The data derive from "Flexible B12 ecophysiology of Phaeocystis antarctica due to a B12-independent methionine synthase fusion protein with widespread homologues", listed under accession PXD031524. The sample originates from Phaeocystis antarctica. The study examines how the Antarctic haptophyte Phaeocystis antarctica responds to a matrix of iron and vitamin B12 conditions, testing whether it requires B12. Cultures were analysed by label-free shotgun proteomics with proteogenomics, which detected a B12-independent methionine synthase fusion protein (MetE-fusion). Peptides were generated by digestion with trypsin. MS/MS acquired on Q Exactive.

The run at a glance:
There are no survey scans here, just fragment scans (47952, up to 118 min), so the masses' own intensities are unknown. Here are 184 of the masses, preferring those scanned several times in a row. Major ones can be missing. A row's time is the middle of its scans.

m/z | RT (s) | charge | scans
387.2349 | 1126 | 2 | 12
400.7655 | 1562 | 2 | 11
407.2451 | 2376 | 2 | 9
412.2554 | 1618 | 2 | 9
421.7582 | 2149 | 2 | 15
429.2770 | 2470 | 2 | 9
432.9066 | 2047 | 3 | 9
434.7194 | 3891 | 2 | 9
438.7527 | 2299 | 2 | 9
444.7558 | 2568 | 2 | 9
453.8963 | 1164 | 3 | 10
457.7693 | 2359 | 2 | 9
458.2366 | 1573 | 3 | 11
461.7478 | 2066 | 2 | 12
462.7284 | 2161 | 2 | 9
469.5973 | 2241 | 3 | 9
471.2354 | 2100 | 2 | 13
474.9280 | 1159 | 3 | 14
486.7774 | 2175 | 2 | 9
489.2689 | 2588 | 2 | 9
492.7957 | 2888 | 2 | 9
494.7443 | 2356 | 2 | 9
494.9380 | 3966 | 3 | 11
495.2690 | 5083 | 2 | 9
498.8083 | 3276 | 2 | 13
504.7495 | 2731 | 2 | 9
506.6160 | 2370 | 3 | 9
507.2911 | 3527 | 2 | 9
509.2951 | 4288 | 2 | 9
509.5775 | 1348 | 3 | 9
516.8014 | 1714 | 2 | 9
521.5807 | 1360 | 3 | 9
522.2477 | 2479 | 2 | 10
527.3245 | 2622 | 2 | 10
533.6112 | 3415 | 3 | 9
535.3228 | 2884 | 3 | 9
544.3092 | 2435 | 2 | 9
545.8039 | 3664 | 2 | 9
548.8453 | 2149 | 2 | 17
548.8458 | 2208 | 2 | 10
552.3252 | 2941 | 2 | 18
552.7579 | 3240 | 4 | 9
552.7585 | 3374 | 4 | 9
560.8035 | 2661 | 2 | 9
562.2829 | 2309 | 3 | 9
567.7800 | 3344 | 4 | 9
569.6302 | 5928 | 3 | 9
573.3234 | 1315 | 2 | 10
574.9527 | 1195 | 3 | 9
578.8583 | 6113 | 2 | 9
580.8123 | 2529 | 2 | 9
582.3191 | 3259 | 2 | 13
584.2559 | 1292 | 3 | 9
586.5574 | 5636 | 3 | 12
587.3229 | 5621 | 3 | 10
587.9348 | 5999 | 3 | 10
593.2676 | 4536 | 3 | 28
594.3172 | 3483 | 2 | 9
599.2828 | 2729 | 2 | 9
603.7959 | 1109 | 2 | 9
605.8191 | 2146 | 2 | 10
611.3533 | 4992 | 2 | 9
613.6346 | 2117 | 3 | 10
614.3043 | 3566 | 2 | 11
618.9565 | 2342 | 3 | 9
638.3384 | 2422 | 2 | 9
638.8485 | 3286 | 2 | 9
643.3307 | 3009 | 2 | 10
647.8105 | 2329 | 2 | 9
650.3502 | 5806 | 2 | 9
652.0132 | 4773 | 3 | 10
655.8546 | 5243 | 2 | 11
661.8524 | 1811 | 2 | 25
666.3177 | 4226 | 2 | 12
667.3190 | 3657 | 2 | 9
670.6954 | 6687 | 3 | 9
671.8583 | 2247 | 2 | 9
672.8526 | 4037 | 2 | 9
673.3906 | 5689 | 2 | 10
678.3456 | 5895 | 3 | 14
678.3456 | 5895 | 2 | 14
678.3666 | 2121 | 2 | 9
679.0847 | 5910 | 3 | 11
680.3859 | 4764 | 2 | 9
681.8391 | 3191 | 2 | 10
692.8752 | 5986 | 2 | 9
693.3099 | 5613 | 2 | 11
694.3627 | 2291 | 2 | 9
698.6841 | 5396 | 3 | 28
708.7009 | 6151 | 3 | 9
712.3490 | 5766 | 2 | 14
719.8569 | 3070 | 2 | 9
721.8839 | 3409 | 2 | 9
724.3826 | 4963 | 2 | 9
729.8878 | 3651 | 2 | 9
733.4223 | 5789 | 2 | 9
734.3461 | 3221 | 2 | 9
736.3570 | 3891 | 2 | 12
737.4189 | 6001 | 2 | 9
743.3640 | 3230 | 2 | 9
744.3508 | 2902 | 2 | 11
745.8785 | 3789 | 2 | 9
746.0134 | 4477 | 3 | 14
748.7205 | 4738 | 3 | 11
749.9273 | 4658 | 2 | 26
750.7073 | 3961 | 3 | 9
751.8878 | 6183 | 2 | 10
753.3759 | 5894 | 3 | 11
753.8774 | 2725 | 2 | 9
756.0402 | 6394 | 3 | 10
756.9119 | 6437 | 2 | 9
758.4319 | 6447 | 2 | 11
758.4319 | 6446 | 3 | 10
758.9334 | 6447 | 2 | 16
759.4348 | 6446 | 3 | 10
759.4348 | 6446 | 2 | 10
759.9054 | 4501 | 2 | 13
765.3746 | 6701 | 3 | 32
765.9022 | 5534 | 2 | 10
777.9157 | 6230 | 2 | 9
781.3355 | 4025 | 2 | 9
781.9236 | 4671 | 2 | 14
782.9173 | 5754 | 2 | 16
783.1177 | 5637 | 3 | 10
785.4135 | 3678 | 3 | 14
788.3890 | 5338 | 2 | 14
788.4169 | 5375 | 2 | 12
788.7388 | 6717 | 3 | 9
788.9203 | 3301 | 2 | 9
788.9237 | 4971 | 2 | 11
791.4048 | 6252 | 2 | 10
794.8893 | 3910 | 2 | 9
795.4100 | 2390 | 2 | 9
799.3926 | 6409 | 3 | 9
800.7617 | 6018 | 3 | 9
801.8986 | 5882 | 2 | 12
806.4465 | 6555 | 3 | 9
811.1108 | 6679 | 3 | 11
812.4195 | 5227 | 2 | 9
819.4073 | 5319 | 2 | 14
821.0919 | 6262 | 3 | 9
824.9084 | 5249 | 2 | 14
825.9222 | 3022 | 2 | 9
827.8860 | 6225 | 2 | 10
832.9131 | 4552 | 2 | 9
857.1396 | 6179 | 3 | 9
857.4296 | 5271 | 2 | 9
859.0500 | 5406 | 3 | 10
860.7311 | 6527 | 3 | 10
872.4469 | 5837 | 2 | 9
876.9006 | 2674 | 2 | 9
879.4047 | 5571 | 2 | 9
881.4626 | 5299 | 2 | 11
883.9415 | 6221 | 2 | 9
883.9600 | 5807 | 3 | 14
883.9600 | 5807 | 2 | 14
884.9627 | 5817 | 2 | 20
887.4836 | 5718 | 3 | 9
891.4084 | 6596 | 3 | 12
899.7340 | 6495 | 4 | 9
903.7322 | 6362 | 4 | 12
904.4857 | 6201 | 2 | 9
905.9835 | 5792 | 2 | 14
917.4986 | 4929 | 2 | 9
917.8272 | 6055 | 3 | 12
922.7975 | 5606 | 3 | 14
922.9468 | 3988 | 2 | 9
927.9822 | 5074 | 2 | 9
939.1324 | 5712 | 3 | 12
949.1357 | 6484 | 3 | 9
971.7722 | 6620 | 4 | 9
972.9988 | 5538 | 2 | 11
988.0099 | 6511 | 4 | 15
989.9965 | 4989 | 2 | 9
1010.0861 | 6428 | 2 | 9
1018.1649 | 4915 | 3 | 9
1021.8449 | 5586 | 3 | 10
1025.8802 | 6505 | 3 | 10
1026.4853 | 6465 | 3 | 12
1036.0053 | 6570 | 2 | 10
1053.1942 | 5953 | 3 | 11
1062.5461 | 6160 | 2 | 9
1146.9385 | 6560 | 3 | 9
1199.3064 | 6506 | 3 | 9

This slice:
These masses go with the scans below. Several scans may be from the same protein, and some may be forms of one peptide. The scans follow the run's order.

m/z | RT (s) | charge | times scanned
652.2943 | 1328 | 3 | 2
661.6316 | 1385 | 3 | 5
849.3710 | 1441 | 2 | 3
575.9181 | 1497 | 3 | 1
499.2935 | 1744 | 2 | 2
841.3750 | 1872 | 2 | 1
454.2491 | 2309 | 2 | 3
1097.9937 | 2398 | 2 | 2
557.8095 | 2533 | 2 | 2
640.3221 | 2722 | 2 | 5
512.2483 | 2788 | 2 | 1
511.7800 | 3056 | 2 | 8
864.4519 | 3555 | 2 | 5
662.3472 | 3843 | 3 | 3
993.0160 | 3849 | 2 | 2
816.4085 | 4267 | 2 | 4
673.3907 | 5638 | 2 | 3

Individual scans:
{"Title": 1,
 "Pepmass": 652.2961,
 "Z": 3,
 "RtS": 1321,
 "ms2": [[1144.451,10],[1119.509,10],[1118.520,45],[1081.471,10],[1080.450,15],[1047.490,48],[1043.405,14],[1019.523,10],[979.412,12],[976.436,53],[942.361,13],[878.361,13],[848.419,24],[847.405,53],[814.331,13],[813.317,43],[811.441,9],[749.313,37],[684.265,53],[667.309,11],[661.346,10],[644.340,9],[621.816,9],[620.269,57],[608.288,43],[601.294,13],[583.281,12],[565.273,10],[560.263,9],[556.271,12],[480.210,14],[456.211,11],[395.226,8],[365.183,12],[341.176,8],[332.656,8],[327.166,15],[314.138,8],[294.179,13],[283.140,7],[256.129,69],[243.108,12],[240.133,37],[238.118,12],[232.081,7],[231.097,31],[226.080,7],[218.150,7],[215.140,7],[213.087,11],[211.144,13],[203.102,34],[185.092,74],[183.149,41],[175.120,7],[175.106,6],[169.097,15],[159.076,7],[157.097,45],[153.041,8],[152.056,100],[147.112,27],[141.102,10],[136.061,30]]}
Likeliest peptide: EKNQTPITTEEGM[Oxidation]DM[Oxidation]AK [0.99]
Assigned peaks: [(620.269, "y11-H2O^2"), (684.265, "y6"), (813.317, "y7"), (240.133, "b2-H2O"), (749.313, "y7-CH4SO"), (147.112, "y1"), (1080.450, "y10-CH4SO"), (327.166, "int(QTP)"), (1043.405, "y9"), (480.210, "y4"), (878.361, "y8-CH4SO"), (942.361, "y8"), (601.294, "b5"), (365.183, "y3"), (583.281, "b5-H2O"), (1144.451, "y10"), (811.441, "b7"), (218.150, "y2")]

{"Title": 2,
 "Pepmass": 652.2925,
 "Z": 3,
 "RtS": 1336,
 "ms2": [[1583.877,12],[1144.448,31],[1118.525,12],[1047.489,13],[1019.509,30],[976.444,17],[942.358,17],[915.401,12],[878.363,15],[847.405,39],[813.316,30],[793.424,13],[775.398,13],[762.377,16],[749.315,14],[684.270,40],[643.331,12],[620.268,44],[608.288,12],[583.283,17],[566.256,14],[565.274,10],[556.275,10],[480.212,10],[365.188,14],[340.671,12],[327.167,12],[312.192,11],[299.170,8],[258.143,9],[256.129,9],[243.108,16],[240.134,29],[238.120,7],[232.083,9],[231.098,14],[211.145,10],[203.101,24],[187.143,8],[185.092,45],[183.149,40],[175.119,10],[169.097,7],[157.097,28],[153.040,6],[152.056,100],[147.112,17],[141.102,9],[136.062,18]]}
Same precursor as scan 1 and at about the same time. The peaks in common include that scan's y1, y3, y4, y6, y7, y8 and y10.
Likeliest peptide: EKNQTPITTEEGM[Oxidation]DM[Oxidation]AK [0.90]
Assigned peaks: [(620.268, "y11-H2O^2"), (684.270, "y6"), (1144.448, "y10"), (813.316, "y7"), (240.134, "b2-H2O"), (583.283, "b5-H2O"), (147.112, "y1"), (942.358, "y8"), (749.315, "y7-CH4SO"), (365.188, "y3"), (793.424, "b7-H2O"), (327.167, "int(QTP)"), (340.671, "b6-H2O^2"), (312.192, "int(TPI)"), (480.212, "y4"), (258.143, "b2")]

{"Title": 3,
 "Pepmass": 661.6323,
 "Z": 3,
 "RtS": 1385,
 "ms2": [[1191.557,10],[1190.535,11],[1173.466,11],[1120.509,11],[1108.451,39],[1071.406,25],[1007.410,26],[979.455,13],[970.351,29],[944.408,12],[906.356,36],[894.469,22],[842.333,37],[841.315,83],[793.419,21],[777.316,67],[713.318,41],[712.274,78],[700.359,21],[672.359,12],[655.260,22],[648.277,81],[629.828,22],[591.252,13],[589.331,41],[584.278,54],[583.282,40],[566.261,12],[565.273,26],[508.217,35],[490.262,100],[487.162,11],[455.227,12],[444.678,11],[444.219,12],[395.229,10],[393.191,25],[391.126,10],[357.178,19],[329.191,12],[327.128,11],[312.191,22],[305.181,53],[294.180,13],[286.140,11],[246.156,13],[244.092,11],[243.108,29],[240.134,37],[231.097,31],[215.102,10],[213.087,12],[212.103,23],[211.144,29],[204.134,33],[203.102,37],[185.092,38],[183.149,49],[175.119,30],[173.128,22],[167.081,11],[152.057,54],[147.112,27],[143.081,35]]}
Likeliest peptide: EKNQTPITTEEGM[Oxidation]DM[Oxidation]AR [0.99]
Assigned peaks: [(841.315, "y7"), (648.277, "y6-CH4SO"), (712.274, "y6"), (777.316, "y7-CH4SO"), (583.282, "b5-H2O"), (1108.451, "y10-CH4SO"), (240.134, "b2-H2O"), (906.356, "y8-CH4SO"), (508.217, "y4"), (175.119, "y1"), (970.351, "y8"), (1007.410, "y9-CH4SO"), (393.191, "y3"), (1071.406, "y9"), (894.469, "b8-H2O"), (312.191, "int(TPI)"), (793.419, "b7-H2O"), (246.156, "y2"), (294.180, "int(TPI-H2O)"), (591.252, "y5-CH4SO"), (444.219, "y4-CH4SO"), (329.191, "y3-CH4SO")]

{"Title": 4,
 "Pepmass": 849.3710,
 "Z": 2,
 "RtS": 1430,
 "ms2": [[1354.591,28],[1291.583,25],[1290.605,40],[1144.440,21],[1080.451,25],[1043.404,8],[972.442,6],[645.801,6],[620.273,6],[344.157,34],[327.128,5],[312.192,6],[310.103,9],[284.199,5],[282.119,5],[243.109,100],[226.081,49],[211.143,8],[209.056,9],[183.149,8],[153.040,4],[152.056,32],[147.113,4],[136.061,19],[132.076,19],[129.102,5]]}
Against scan 1, this peptide measures about 257.14 Da lighter. Recurring here: that scan's y1, y9 and y10. Moved by the same mass: scan 1's b5 to 344.157 (b3 here).
Likeliest peptide: NQTPITTEEGM[Oxidation]DM[Oxidation]AK [0.90]
Assigned peaks: [(243.109, "b2"), (226.081, "b2-NH3"), (344.157, "b3"), (1354.591, "y12"), (1080.451, "y10-CH4SO"), (1144.440, "y10"), (183.149, "int(PI-CO)"), (211.143, "int(PI)"), (1043.404, "y9"), (620.273, "y6-CH4SO"), (312.192, "int(TPI)"), (129.102, "y1-H2O"), (327.128, "b3-NH3"), (147.113, "y1")]

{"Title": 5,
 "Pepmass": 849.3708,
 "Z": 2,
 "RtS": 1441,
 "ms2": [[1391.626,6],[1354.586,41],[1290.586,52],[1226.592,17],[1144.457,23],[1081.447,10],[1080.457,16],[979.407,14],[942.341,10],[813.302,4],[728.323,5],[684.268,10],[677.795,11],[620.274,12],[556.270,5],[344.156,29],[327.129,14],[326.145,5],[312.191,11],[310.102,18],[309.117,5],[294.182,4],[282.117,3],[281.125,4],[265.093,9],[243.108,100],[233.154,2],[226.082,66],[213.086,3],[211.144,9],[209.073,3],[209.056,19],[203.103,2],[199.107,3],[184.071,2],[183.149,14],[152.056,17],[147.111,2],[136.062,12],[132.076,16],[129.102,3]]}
Same precursor as scan 4 and at about the same time. Shared peaks include that scan's b2, b3, y1, y10 and y12.
Likeliest peptide: NQTPITTEEGM[Oxidation]DM[Oxidation]AK [0.99]
Assigned peaks: [(243.108, "b2"), (226.082, "b2-NH3"), (1290.586, "y12-CH4SO"), (1354.586, "y12"), (344.156, "b3"), (1144.457, "y10"), (1080.457, "y10-CH4SO"), (979.407, "y9-CH4SO"), (183.149, "int(PI-CO)"), (327.129, "b3-NH3"), (620.274, "y11-H2O^2"), (312.191, "int(TPI)"), (677.795, "y12^2"), (942.341, "y8"), (684.268, "y6"), (211.144, "int(PI)"), (1391.626, "y13-CH4SO"), (728.323, "y13^2"), (326.145, "b3-H2O"), (294.182, "int(TPI-H2O)"), (813.302, "y7"), (129.102, "y1-H2O"), (199.107, "int(TP)"), (203.103, "int(TT)"), (147.111, "y1")]

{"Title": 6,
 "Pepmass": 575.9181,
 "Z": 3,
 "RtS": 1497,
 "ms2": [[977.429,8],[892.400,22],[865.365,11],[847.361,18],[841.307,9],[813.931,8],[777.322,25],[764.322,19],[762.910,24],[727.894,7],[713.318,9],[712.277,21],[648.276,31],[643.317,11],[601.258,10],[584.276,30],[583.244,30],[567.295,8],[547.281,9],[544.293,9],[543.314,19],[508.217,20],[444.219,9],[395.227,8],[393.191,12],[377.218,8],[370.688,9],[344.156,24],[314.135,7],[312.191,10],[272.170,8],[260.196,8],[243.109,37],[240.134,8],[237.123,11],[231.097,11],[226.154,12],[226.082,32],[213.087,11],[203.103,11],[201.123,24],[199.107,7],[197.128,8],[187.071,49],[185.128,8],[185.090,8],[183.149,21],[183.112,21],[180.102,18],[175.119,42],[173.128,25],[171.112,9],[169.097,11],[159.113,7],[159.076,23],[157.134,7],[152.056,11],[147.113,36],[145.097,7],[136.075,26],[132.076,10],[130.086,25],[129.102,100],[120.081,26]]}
Compared with scan 3, this peptide measures about 257.14 Da lighter. Recurring here: scan 3's y1, y3, y4 and y6.
Likeliest peptide: NQTPITTEEGM[Oxidation]DM[Oxidation]AR [0.99]
Assigned peaks: [(175.119, "y1"), (243.109, "b2"), (226.082, "b2-NH3"), (648.276, "y6-CH4SO"), (777.322, "y7-CH4SO"), (344.156, "b3"), (712.277, "y6"), (508.217, "y4"), (393.191, "y3"), (444.219, "y4-CH4SO")]

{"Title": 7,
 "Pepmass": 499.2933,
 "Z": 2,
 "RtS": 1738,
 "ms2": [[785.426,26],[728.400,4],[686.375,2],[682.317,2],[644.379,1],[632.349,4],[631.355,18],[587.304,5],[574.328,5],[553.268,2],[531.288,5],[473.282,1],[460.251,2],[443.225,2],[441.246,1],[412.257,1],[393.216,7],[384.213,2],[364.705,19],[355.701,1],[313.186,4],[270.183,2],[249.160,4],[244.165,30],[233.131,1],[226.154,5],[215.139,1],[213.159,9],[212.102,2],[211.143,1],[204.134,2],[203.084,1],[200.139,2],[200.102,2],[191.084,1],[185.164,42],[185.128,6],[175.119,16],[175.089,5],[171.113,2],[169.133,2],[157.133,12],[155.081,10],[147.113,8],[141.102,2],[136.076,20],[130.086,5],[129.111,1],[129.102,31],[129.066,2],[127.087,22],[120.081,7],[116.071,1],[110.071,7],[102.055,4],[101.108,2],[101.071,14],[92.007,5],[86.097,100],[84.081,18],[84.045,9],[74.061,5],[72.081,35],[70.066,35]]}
Likeliest peptide: VIGPGGTQIR [0.98]
Assigned peaks: [(86.097, "immonium L/I"), (185.164, "a2"), (70.066, "immonium P"), (72.081, "immonium V"), (785.426, "y8"), (127.087, "int(GP-CO)"), (364.705, "y7^2"), (631.355, "y6"), (175.119, "y1"), (101.071, "immonium Q"), (155.081, "int(GP)"), (84.045, "immonium Q-NH3"), (213.159, "b2"), (393.216, "y8^2"), (574.328, "y5"), (74.061, "immonium T"), (728.400, "y7"), (384.213, "y8-H2O^2"), (270.183, "b3"), (212.102, "int(GPG)"), (171.113, "int(IG)"), (441.246, "y9-NH3^2"), (355.701, "y7-H2O^2")]

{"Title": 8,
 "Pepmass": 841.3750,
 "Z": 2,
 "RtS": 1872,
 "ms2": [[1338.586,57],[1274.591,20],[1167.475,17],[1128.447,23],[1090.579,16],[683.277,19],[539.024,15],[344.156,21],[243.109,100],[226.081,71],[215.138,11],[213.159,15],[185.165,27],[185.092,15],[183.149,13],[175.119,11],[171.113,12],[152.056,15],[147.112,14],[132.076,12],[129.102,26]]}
Relative to scan 5, the neutral mass is about 15.99 Da lighter. Shared peaks include that scan's b2, b3 and y1. Moved by the same mass: scan 5's y10 to 1128.447, y12 to 1338.586.
Likeliest peptide: NQTPITTEEGM[Oxidation]DMAK [0.55]; else NQTPITTEEGMDM[Oxidation]AK [0.35]
Assigned peaks (first sequence): [(243.109, "b2"), (226.081, "b2-NH3"), (1338.586, "y12"), (129.102, "y1-H2O"), (1128.447, "y10"), (344.156, "b3"), (1274.591, "y12-CH4SO"), (147.112, "y1"), (215.138, "int(IT)")]

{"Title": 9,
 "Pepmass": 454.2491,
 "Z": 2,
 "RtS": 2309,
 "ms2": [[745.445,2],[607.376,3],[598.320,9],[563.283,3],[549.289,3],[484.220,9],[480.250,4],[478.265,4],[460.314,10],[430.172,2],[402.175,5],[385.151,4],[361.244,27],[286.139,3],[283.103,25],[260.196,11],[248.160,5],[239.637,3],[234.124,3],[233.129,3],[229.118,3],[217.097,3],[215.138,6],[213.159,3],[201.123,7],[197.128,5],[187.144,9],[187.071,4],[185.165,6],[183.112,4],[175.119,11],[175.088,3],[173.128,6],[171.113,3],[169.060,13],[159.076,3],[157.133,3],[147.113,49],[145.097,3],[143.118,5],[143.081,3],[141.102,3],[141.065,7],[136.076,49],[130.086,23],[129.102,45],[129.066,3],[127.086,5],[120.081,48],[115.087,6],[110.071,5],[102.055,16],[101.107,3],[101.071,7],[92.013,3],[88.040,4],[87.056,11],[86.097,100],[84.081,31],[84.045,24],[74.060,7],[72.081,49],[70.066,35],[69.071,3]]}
Likeliest peptide: EGNFVTLK [0.99]
Assigned peaks: [(86.097, "immonium L/I"), (147.113, "y1"), (72.081, "immonium V"), (120.081, "immonium F"), (129.102, "y1-H2O"), (84.081, "immonium K-NH3"), (361.244, "y3"), (283.103, "b3-H2O"), (84.045, "immonium E-H2O"), (130.086, "y1-NH3"), (102.055, "a1"), (169.060, "b2-H2O"), (260.196, "y2"), (87.056, "immonium N"), (460.314, "y4"), (187.144, "int(TL-CO)"), (201.123, "int(VT)"), (74.060, "immonium T"), (173.128, "int(VT-CO)"), (215.138, "int(TL)"), (197.128, "int(TL-H2O)"), (187.071, "b2"), (183.112, "int(VT-H2O)"), (159.076, "a2"), (607.376, "y5"), (101.107, "immonium K"), (430.172, "b4-H2O")]

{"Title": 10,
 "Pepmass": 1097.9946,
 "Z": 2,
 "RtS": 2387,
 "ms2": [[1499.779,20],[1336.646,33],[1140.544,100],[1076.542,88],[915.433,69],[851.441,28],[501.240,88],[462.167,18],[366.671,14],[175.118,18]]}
Likeliest peptide: M[Oxidation]DQANGPEPVPQPGM[Oxidation]IPNDR [0.90]
Assigned peaks: [(1140.544, "y10"), (1076.542, "y10-CH4SO"), (501.240, "y4"), (915.433, "y8"), (851.441, "y8-CH4SO"), (175.118, "y1"), (462.167, "b4")]

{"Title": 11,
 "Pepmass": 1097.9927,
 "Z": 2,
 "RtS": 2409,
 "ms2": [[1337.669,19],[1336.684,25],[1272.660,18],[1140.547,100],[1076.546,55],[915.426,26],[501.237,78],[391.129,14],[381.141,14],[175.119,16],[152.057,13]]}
Same precursor as scan 10 and at about the same time. Shared peaks include that scan's y1, y4, y8 and y10.
Likeliest peptide: M[Oxidation]DQANGPEPVPQPGM[Oxidation]IPNDR [0.90]
Assigned peaks: [(1140.547, "y10"), (501.237, "y4"), (1076.546, "y10-CH4SO"), (915.426, "y8"), (1336.684, "y12"), (1272.660, "y12-CH4SO"), (175.119, "y1"), (391.129, "b3")]

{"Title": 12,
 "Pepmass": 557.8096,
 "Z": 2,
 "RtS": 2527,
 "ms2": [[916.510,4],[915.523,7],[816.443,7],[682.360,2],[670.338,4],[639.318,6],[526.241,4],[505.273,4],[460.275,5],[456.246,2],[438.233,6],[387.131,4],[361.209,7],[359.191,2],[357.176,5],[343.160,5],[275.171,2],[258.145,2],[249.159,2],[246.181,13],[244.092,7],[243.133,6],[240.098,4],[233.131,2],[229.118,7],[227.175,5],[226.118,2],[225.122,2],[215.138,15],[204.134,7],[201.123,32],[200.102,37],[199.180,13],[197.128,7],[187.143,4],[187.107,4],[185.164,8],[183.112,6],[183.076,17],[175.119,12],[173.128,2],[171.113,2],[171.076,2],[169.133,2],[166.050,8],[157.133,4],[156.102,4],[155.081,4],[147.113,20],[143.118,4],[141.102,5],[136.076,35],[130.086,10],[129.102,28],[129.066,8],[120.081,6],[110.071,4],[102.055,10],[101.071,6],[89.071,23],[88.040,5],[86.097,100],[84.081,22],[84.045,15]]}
Likeliest peptide: AQVNELVDVK [0.99]
Assigned peaks: [(86.097, "immonium L/I"), (200.102, "b2"), (129.102, "y1-H2O"), (84.081, "immonium K-NH3"), (147.113, "y1"), (183.076, "b2-NH3"), (84.045, "immonium E-H2O"), (246.181, "y2"), (130.086, "y1-NH3"), (102.055, "immonium E"), (816.443, "y7"), (361.209, "y3"), (101.071, "immonium Q"), (88.040, "immonium D"), (343.160, "int(VNE)"), (357.176, "int(NEL)"), (460.275, "y4"), (456.246, "int(VNEL)")]

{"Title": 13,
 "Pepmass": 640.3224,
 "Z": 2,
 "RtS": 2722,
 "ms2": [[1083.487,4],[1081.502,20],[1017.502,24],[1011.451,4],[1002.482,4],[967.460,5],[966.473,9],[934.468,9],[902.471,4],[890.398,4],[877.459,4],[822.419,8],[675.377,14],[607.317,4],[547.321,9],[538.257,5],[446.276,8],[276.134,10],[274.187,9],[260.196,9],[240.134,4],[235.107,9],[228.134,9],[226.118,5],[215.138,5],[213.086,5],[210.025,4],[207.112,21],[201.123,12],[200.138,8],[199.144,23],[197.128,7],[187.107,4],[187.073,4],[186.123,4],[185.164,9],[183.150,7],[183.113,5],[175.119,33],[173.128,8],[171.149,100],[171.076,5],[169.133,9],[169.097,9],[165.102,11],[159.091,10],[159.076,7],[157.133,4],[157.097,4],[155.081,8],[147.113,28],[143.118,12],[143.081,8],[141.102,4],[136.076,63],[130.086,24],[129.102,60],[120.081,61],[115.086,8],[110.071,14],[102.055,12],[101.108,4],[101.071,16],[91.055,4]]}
Likeliest peptide: VVDGSM[Oxidation]GATWLK [0.99]
Assigned peaks: [(171.149, "a2"), (129.102, "y1-H2O"), (147.113, "y1"), (130.086, "y1-NH3"), (1017.502, "y10-CH4SO"), (199.144, "b2"), (1081.502, "y10"), (675.377, "y6"), (159.091, "immonium W"), (260.196, "y2"), (547.321, "y4"), (966.473, "y9"), (446.276, "y3"), (822.419, "y7"), (101.108, "immonium K"), (902.471, "y9-CH4SO")]

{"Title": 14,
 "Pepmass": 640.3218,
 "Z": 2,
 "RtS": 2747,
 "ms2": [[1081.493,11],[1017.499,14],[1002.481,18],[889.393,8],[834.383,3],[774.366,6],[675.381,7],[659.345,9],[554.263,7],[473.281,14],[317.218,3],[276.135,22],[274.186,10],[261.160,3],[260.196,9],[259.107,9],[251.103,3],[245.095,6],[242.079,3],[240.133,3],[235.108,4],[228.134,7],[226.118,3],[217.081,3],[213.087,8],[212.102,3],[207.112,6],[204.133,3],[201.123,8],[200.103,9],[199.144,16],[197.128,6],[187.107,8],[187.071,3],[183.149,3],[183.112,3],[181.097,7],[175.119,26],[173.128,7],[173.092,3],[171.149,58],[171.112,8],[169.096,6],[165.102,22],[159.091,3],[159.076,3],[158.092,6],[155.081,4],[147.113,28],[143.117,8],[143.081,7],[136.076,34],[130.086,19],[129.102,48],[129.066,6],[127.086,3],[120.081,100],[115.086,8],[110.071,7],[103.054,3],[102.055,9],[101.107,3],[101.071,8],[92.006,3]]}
Same precursor as scan 13 and at about the same time. The peaks in common include scan 13's b2, y1, y2, y6 and y10.
Likeliest peptide: VVDGSM[Oxidation]GATWLK [0.90]
Assigned peaks: [(171.149, "a2"), (129.102, "y1-H2O"), (147.113, "y1"), (130.086, "y1-NH3"), (199.144, "b2"), (1017.499, "y10-CH4SO"), (1081.493, "y10"), (260.196, "y2"), (675.381, "y6"), (101.107, "immonium K"), (159.091, "immonium W")]

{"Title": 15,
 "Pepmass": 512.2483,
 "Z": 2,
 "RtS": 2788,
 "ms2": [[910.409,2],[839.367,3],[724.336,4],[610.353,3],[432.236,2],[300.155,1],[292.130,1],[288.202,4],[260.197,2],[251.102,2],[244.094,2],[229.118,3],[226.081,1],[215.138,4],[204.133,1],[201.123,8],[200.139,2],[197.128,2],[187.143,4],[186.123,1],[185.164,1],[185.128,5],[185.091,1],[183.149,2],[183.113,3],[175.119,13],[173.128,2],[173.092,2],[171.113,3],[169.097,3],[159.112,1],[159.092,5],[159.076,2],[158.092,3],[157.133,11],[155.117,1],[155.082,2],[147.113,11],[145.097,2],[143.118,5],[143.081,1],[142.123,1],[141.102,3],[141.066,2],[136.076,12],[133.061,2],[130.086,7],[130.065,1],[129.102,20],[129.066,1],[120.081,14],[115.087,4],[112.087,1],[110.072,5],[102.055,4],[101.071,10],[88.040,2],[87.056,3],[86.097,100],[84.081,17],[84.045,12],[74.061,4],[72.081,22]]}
Likeliest peptide: LADYEAWR [0.98]
Assigned peaks: [(86.097, "immonium L/I"), (175.119, "y1"), (136.076, "immonium Y"), (84.045, "immonium E-H2O"), (157.133, "a2"), (185.128, "b2"), (159.092, "immonium W"), (102.055, "immonium E"), (724.336, "y5"), (839.367, "y6"), (158.092, "y1-NH3"), (432.236, "y3"), (910.409, "y7"), (88.040, "immonium D"), (112.087, "immonium R-NH3"), (300.155, "b3")]

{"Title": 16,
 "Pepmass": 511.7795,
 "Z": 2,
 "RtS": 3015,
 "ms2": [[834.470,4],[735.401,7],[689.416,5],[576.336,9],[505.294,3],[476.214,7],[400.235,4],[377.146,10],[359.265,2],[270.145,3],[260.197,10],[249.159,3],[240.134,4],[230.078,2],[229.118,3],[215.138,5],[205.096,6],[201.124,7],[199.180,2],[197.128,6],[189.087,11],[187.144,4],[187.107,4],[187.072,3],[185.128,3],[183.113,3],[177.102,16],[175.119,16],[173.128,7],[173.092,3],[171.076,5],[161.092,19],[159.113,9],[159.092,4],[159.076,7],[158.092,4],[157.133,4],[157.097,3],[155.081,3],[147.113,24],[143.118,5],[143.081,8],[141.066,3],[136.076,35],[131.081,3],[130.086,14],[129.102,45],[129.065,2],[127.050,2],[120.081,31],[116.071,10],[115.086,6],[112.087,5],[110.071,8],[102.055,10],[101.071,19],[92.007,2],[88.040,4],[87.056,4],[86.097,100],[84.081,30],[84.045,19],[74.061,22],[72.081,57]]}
Likeliest peptide: TSVNDFVIK [0.99]
Assigned peaks: [(86.097, "immonium L/I"), (72.081, "immonium V"), (129.102, "y1-H2O"), (120.081, "immonium F"), (84.081, "immonium K-NH3"), (147.113, "y1"), (74.061, "a1"), (161.092, "a2"), (130.086, "y1-NH3"), (189.087, "b2"), (260.197, "y2"), (377.146, "int(NDF)"), (159.113, "int(SV-CO)"), (735.401, "y6"), (476.214, "int(VNDF)"), (171.076, "b2-H2O"), (87.056, "immonium N"), (834.470, "y7"), (187.107, "int(SV)"), (88.040, "immonium D"), (270.145, "b3-H2O"), (359.265, "y3"), (230.078, "int(ND)")]

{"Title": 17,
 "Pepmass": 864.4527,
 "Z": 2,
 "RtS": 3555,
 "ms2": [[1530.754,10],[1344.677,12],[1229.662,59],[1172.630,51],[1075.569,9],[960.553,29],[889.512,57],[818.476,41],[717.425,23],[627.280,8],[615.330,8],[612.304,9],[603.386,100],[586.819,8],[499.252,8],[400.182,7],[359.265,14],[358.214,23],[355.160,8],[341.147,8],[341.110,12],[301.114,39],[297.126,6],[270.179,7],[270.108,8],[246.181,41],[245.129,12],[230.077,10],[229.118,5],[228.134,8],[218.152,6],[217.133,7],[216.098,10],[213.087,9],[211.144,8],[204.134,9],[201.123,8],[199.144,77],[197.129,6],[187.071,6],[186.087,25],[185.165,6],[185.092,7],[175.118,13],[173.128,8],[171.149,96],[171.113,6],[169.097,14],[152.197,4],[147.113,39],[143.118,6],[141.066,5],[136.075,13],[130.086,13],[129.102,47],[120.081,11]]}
Likeliest peptide: VVANDGPDAATNPFIVK [0.99]
Assigned peaks: [(603.386, "y5"), (171.149, "a2"), (199.144, "b2"), (1229.662, "y12"), (889.512, "y8"), (1172.630, "y11"), (129.102, "y1-H2O"), (246.181, "y2"), (818.476, "y7"), (147.113, "y1"), (301.114, "int(AND)"), (960.553, "y9"), (186.087, "int(AN)"), (358.214, "int(PFI)"), (717.425, "y6"), (359.265, "y3"), (130.086, "y1-NH3"), (1344.677, "y13"), (245.129, "int(PF)"), (120.081, "immonium F"), (230.077, "int(ND)"), (216.098, "int(TN)"), (1075.569, "y10"), (213.087, "int(PD)"), (499.252, "b5"), (615.330, "y12^2"), (586.819, "y11^2"), (341.147, "int(GPDA)"), (270.108, "int(DGP)"), (355.160, "int(PDAA)"), (217.133, "int(PF-CO)"), (270.179, "b3"), (400.182, "int(VAND)"), (185.092, "int(PD-CO)"), (143.118, "int(VA-CO)"), (171.113, "int(VA)"), (187.071, "int(DA)")]

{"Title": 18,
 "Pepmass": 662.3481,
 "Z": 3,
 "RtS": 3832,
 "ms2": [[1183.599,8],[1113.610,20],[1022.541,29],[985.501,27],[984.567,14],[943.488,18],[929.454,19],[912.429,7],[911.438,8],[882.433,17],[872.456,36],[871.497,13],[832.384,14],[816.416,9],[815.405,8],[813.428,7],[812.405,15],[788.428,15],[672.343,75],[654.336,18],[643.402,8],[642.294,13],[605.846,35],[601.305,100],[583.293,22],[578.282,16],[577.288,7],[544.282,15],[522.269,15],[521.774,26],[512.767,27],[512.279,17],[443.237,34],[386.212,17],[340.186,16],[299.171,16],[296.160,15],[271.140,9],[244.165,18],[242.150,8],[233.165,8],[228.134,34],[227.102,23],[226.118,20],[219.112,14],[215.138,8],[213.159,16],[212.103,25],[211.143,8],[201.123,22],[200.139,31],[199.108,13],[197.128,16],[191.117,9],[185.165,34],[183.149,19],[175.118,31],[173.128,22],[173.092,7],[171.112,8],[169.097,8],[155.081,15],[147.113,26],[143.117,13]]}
Likeliest peptide: QLAAQM[Oxidation]GVNLASIAGTGPGGR [0.99]
Assigned peaks: [(601.305, "y7"), (672.343, "y8"), (872.456, "y10"), (443.237, "y5"), (175.118, "y1"), (212.103, "int(GPG)"), (583.293, "y7-H2O"), (929.454, "b9"), (943.488, "y11"), (654.336, "y8-H2O"), (386.212, "y4"), (512.279, "b5"), (299.171, "int(NLA)"), (296.160, "b3-NH3"), (544.282, "y6"), (642.294, "b6-NH3"), (271.140, "int(AAQ)"), (815.405, "b8"), (242.150, "b2"), (911.438, "b9-H2O"), (912.429, "b9-NH3")]

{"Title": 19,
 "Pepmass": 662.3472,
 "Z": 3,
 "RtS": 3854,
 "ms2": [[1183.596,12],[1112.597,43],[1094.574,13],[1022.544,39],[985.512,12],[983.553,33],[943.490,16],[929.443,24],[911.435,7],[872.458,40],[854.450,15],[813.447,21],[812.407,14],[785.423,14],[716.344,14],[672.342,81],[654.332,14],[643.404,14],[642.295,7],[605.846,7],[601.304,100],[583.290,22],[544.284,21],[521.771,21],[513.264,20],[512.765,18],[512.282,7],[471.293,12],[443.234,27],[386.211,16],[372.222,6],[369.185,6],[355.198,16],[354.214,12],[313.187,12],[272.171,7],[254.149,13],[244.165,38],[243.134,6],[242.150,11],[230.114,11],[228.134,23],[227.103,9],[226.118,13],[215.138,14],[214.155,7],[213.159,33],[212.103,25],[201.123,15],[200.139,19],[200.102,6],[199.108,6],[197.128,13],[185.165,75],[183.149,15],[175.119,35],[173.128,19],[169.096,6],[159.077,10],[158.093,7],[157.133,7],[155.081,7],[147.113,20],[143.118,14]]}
The same precursor as scan 18 and at about the same time. Shared peaks include that scan's y1, y4, y5, y6, y7, y8, y10 and y11.
Likeliest peptide: QLAAQM[Oxidation]GVNLASIAGTGPGGR [0.99]
Assigned peaks: [(601.304, "y7"), (672.342, "y8"), (872.458, "y10"), (175.119, "y1"), (443.234, "y5"), (212.103, "int(GPG)"), (929.443, "b9"), (228.134, "int(NL)"), (583.290, "y7-H2O"), (544.284, "y6"), (173.128, "int(SI-CO)"), (200.139, "int(NL-CO)"), (386.211, "y4"), (943.490, "y11"), (854.450, "y10-H2O"), (201.123, "int(SI)"), (785.423, "y9"), (654.332, "y8-H2O"), (716.344, "b7"), (313.187, "b3"), (230.114, "int(AGT)"), (242.150, "b2"), (159.077, "int(AS)"), (158.093, "y1-NH3"), (155.081, "int(GP)"), (642.295, "b6-NH3"), (214.155, "a2"), (512.282, "b5"), (911.435, "b9-H2O"), (200.102, "int(AQ)"), (369.185, "y4-NH3")]
Probable second peptide in the scan: VIEGLDNLVQPK/2 at m/z 662.88, with y1 147.113, b2 213.159, y2 244.165, y3 372.222, y4 471.293, y7 813.447, y9 983.553, y10 1112.597

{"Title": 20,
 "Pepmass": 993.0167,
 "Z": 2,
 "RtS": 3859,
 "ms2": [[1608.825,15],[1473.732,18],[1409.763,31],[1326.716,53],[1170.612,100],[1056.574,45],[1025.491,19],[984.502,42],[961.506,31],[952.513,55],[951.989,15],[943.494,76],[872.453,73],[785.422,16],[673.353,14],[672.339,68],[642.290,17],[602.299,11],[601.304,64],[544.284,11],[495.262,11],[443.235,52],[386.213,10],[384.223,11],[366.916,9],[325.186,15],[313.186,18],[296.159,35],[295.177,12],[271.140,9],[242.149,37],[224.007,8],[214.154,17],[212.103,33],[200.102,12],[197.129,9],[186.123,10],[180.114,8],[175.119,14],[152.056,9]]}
The same neutral mass as scan 19, in a different charge state and at about the same time. Shared peaks include scan 19's y4, y5, y6, y7, y8, y9, y10 and y11.
Likeliest peptide: QLAAQM[Oxidation]GVNLASIAGTGPGGR [0.99]
Assigned peaks: [(1170.612, "y13"), (943.494, "y11"), (872.453, "y10"), (672.339, "y8"), (601.304, "y7"), (1326.716, "y15"), (443.235, "y5"), (1056.574, "y12"), (984.502, "precursor-NH3^2"), (242.149, "b2"), (296.159, "b3-NH3"), (212.103, "int(GPG)"), (1025.491, "b10-NH3"), (313.186, "b3"), (1473.732, "y16"), (214.154, "a2"), (642.290, "b6-NH3"), (785.422, "y9"), (175.119, "y1"), (200.102, "int(AQ)"), (295.177, "b3-H2O"), (384.223, "b4"), (544.284, "y6"), (495.262, "b5-NH3"), (386.213, "y4"), (271.140, "int(AAQ)")]

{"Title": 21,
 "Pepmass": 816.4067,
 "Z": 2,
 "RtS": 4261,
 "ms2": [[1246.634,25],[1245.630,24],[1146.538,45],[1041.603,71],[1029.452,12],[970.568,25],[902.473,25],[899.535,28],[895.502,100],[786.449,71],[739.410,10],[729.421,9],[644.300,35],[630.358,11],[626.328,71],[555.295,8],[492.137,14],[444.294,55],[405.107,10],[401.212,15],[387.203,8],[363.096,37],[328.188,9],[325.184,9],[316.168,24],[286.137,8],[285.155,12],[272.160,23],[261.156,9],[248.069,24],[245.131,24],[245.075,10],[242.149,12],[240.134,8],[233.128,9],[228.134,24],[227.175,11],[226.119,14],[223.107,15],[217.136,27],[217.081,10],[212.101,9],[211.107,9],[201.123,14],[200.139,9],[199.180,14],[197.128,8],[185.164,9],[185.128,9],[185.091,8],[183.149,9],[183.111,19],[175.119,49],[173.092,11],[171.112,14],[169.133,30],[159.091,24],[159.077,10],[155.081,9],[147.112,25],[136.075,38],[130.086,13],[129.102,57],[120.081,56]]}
Likeliest peptide: SC[Carbamidomethyl]DEVAAIGVADGIVR [0.99]
Assigned peaks: [(786.449, "y8"), (1041.603, "y11"), (444.294, "y4"), (175.119, "y1"), (363.096, "b3"), (899.535, "y9"), (970.568, "y10"), (228.134, "int(GVA)"), (248.069, "b2"), (492.137, "b4"), (242.149, "int(VAA)"), (630.358, "y6"), (405.107, "int(C[Carbamidomethyl]DE)"), (729.421, "y7"), (286.137, "int(VAD)")]

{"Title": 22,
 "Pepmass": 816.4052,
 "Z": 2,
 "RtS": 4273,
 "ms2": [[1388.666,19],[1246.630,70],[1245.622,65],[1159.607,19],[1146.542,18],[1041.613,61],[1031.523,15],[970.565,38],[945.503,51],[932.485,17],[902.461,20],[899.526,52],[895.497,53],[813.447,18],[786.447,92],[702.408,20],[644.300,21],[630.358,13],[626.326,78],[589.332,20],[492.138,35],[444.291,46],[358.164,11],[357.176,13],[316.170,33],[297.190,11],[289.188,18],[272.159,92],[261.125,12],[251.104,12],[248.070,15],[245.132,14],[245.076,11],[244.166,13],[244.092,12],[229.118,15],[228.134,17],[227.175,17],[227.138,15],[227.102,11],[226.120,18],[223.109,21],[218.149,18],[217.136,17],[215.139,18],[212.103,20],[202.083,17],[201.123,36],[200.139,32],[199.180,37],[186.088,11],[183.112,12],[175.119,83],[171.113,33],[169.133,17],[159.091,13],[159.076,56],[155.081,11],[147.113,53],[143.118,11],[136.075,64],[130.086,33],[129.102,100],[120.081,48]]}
The same precursor as scan 21 and at about the same time. The peaks in common include that scan's b4, y1, y4, y6, y8, y9, y10 and y11.
Likeliest peptide: SC[Carbamidomethyl]DEVAAIGVADGIVR [0.99]
Assigned peaks: [(786.447, "y8"), (175.119, "y1"), (1041.613, "y11"), (899.526, "y9"), (444.291, "y4"), (970.565, "y10"), (492.138, "b4"), (228.134, "int(GVA)"), (248.070, "b2"), (630.358, "y6"), (357.176, "int(ADGI)"), (244.092, "int(ADG)")]

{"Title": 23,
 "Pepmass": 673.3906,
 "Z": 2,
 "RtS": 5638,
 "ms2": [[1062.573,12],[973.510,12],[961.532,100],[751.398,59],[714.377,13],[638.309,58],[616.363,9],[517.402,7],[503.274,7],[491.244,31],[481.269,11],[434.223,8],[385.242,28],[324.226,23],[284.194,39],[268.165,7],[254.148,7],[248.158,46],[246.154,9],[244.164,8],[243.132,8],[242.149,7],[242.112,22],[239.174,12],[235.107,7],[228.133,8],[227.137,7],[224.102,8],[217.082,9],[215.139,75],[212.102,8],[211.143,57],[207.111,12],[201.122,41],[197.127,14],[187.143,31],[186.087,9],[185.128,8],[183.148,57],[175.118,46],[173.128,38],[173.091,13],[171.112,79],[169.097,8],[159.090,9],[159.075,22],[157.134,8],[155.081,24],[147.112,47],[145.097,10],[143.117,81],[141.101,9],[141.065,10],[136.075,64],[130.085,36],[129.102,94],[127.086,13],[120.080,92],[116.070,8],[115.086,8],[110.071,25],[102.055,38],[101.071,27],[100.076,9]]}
Likeliest peptide: GLLTPIIFGADTK [0.99]
Assigned peaks: [(961.532, "y9"), (129.102, "y1-H2O"), (120.080, "immonium F"), (143.117, "a2"), (171.112, "b2"), (215.139, "int(LT)"), (751.398, "y7"), (638.309, "y6"), (183.148, "int(PI-CO)"), (211.143, "int(PI)"), (147.112, "y1"), (248.158, "y2"), (284.194, "b3"), (130.085, "y1-NH3"), (187.143, "int(LT-CO)"), (491.244, "y5"), (385.242, "b4"), (324.226, "int(PII)"), (197.127, "int(LT-H2O)"), (1062.573, "y10"), (481.269, "y9^2"), (217.082, "int(DT)"), (434.223, "y4")]

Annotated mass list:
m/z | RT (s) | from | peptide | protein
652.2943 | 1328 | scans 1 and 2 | EKNQTPITTEEGM[Oxidation]DM[Oxidation]AK | Uncharacterized protein (A0A7S0F3M7)
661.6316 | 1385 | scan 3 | EKNQTPITTEEGM[Oxidation]DM[Oxidation]AR | a variant or close relative of Uncharacterized protein (A0A7S0F3M7)
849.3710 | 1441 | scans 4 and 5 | NQTPITTEEGM[Oxidation]DM[Oxidation]AK | Uncharacterized protein (A0A7S0F3M7)
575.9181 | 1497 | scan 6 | NQTPITTEEGM[Oxidation]DM[Oxidation]AR | a variant or close relative of Uncharacterized protein (A0A7S0F3M7)
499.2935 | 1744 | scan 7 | VIGPGGTQIR | K Homology domain-containing protein (A0A7S0EE98)
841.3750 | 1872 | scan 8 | NQTPITTEEGM[Oxidation]DMAK (site uncertain) | Uncharacterized protein (A0A7S0F3M7)
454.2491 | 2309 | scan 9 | EGNFVTLK | rpl2
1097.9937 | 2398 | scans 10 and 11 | M[Oxidation]DQANGPEPVPQPGM[Oxidation]IPNDR | K Homology domain-containing protein (A0A7S0EE98)
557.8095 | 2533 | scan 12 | AQVNELVDVK | Acetyltransferase component of pyruvate dehydrogenase complex (A0A7S0EIA6)
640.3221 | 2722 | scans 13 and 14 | VVDGSM[Oxidation]GATWLK | Acetyltransferase component of pyruvate dehydrogenase complex (A0A7S0EIA6)
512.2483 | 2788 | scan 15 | LADYEAWR | DUF5880 domain-containing protein (A0A7S0HWR1)
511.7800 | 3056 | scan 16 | TSVNDFVIK | Acetyltransferase component of pyruvate dehydrogenase complex (A0A7S0EIA6)
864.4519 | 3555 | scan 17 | VVANDGPDAATNPFIVK | Acetyltransferase component of pyruvate dehydrogenase complex (A0A7S0EIA6)
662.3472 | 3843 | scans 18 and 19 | QLAAQM[Oxidation]GVNLASIAGTGPGGR | Acetyltransferase component of pyruvate dehydrogenase complex (A0A7S0EIA6)
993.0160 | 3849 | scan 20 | QLAAQM[Oxidation]GVNLASIAGTGPGGR | Acetyltransferase component of pyruvate dehydrogenase complex (A0A7S0EIA6)
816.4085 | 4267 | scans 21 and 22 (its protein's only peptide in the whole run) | SC[Carbamidomethyl]DEVAAIGVADGIVR | Uncharacterized protein (A0A7S0E365) (rests on one peptide)
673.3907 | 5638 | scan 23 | GLLTPIIFGADTK | Acetyltransferase component of pyruvate dehydrogenase complex (A0A7S0EIA6)

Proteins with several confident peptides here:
- Scans 1, 2, 3, 4, 5, 6 and 8: 4 peptides of Uncharacterized protein (PANT1444_LOCUS16950, A0A7S0F3M7) or of its close relatives.
- Scans 7, 10 and 11: 2 peptides of K Homology domain-containing protein (PANT1444_LOCUS6999, A0A7S0EE98). These scans cover residues 226-245 and 322-331 of its 546 residues.
- Scans 12, 13, 14, 16, 17, 18, 19, 20 and 23: 6 peptides of Acetyltransferase component of pyruvate dehydrogenase complex (PANT1444_LOCUS9103, A0A7S0EIA6). These scans cover residues 147-167, 247-265, 303-315, 380-396 and 409-420 of its 434 residues.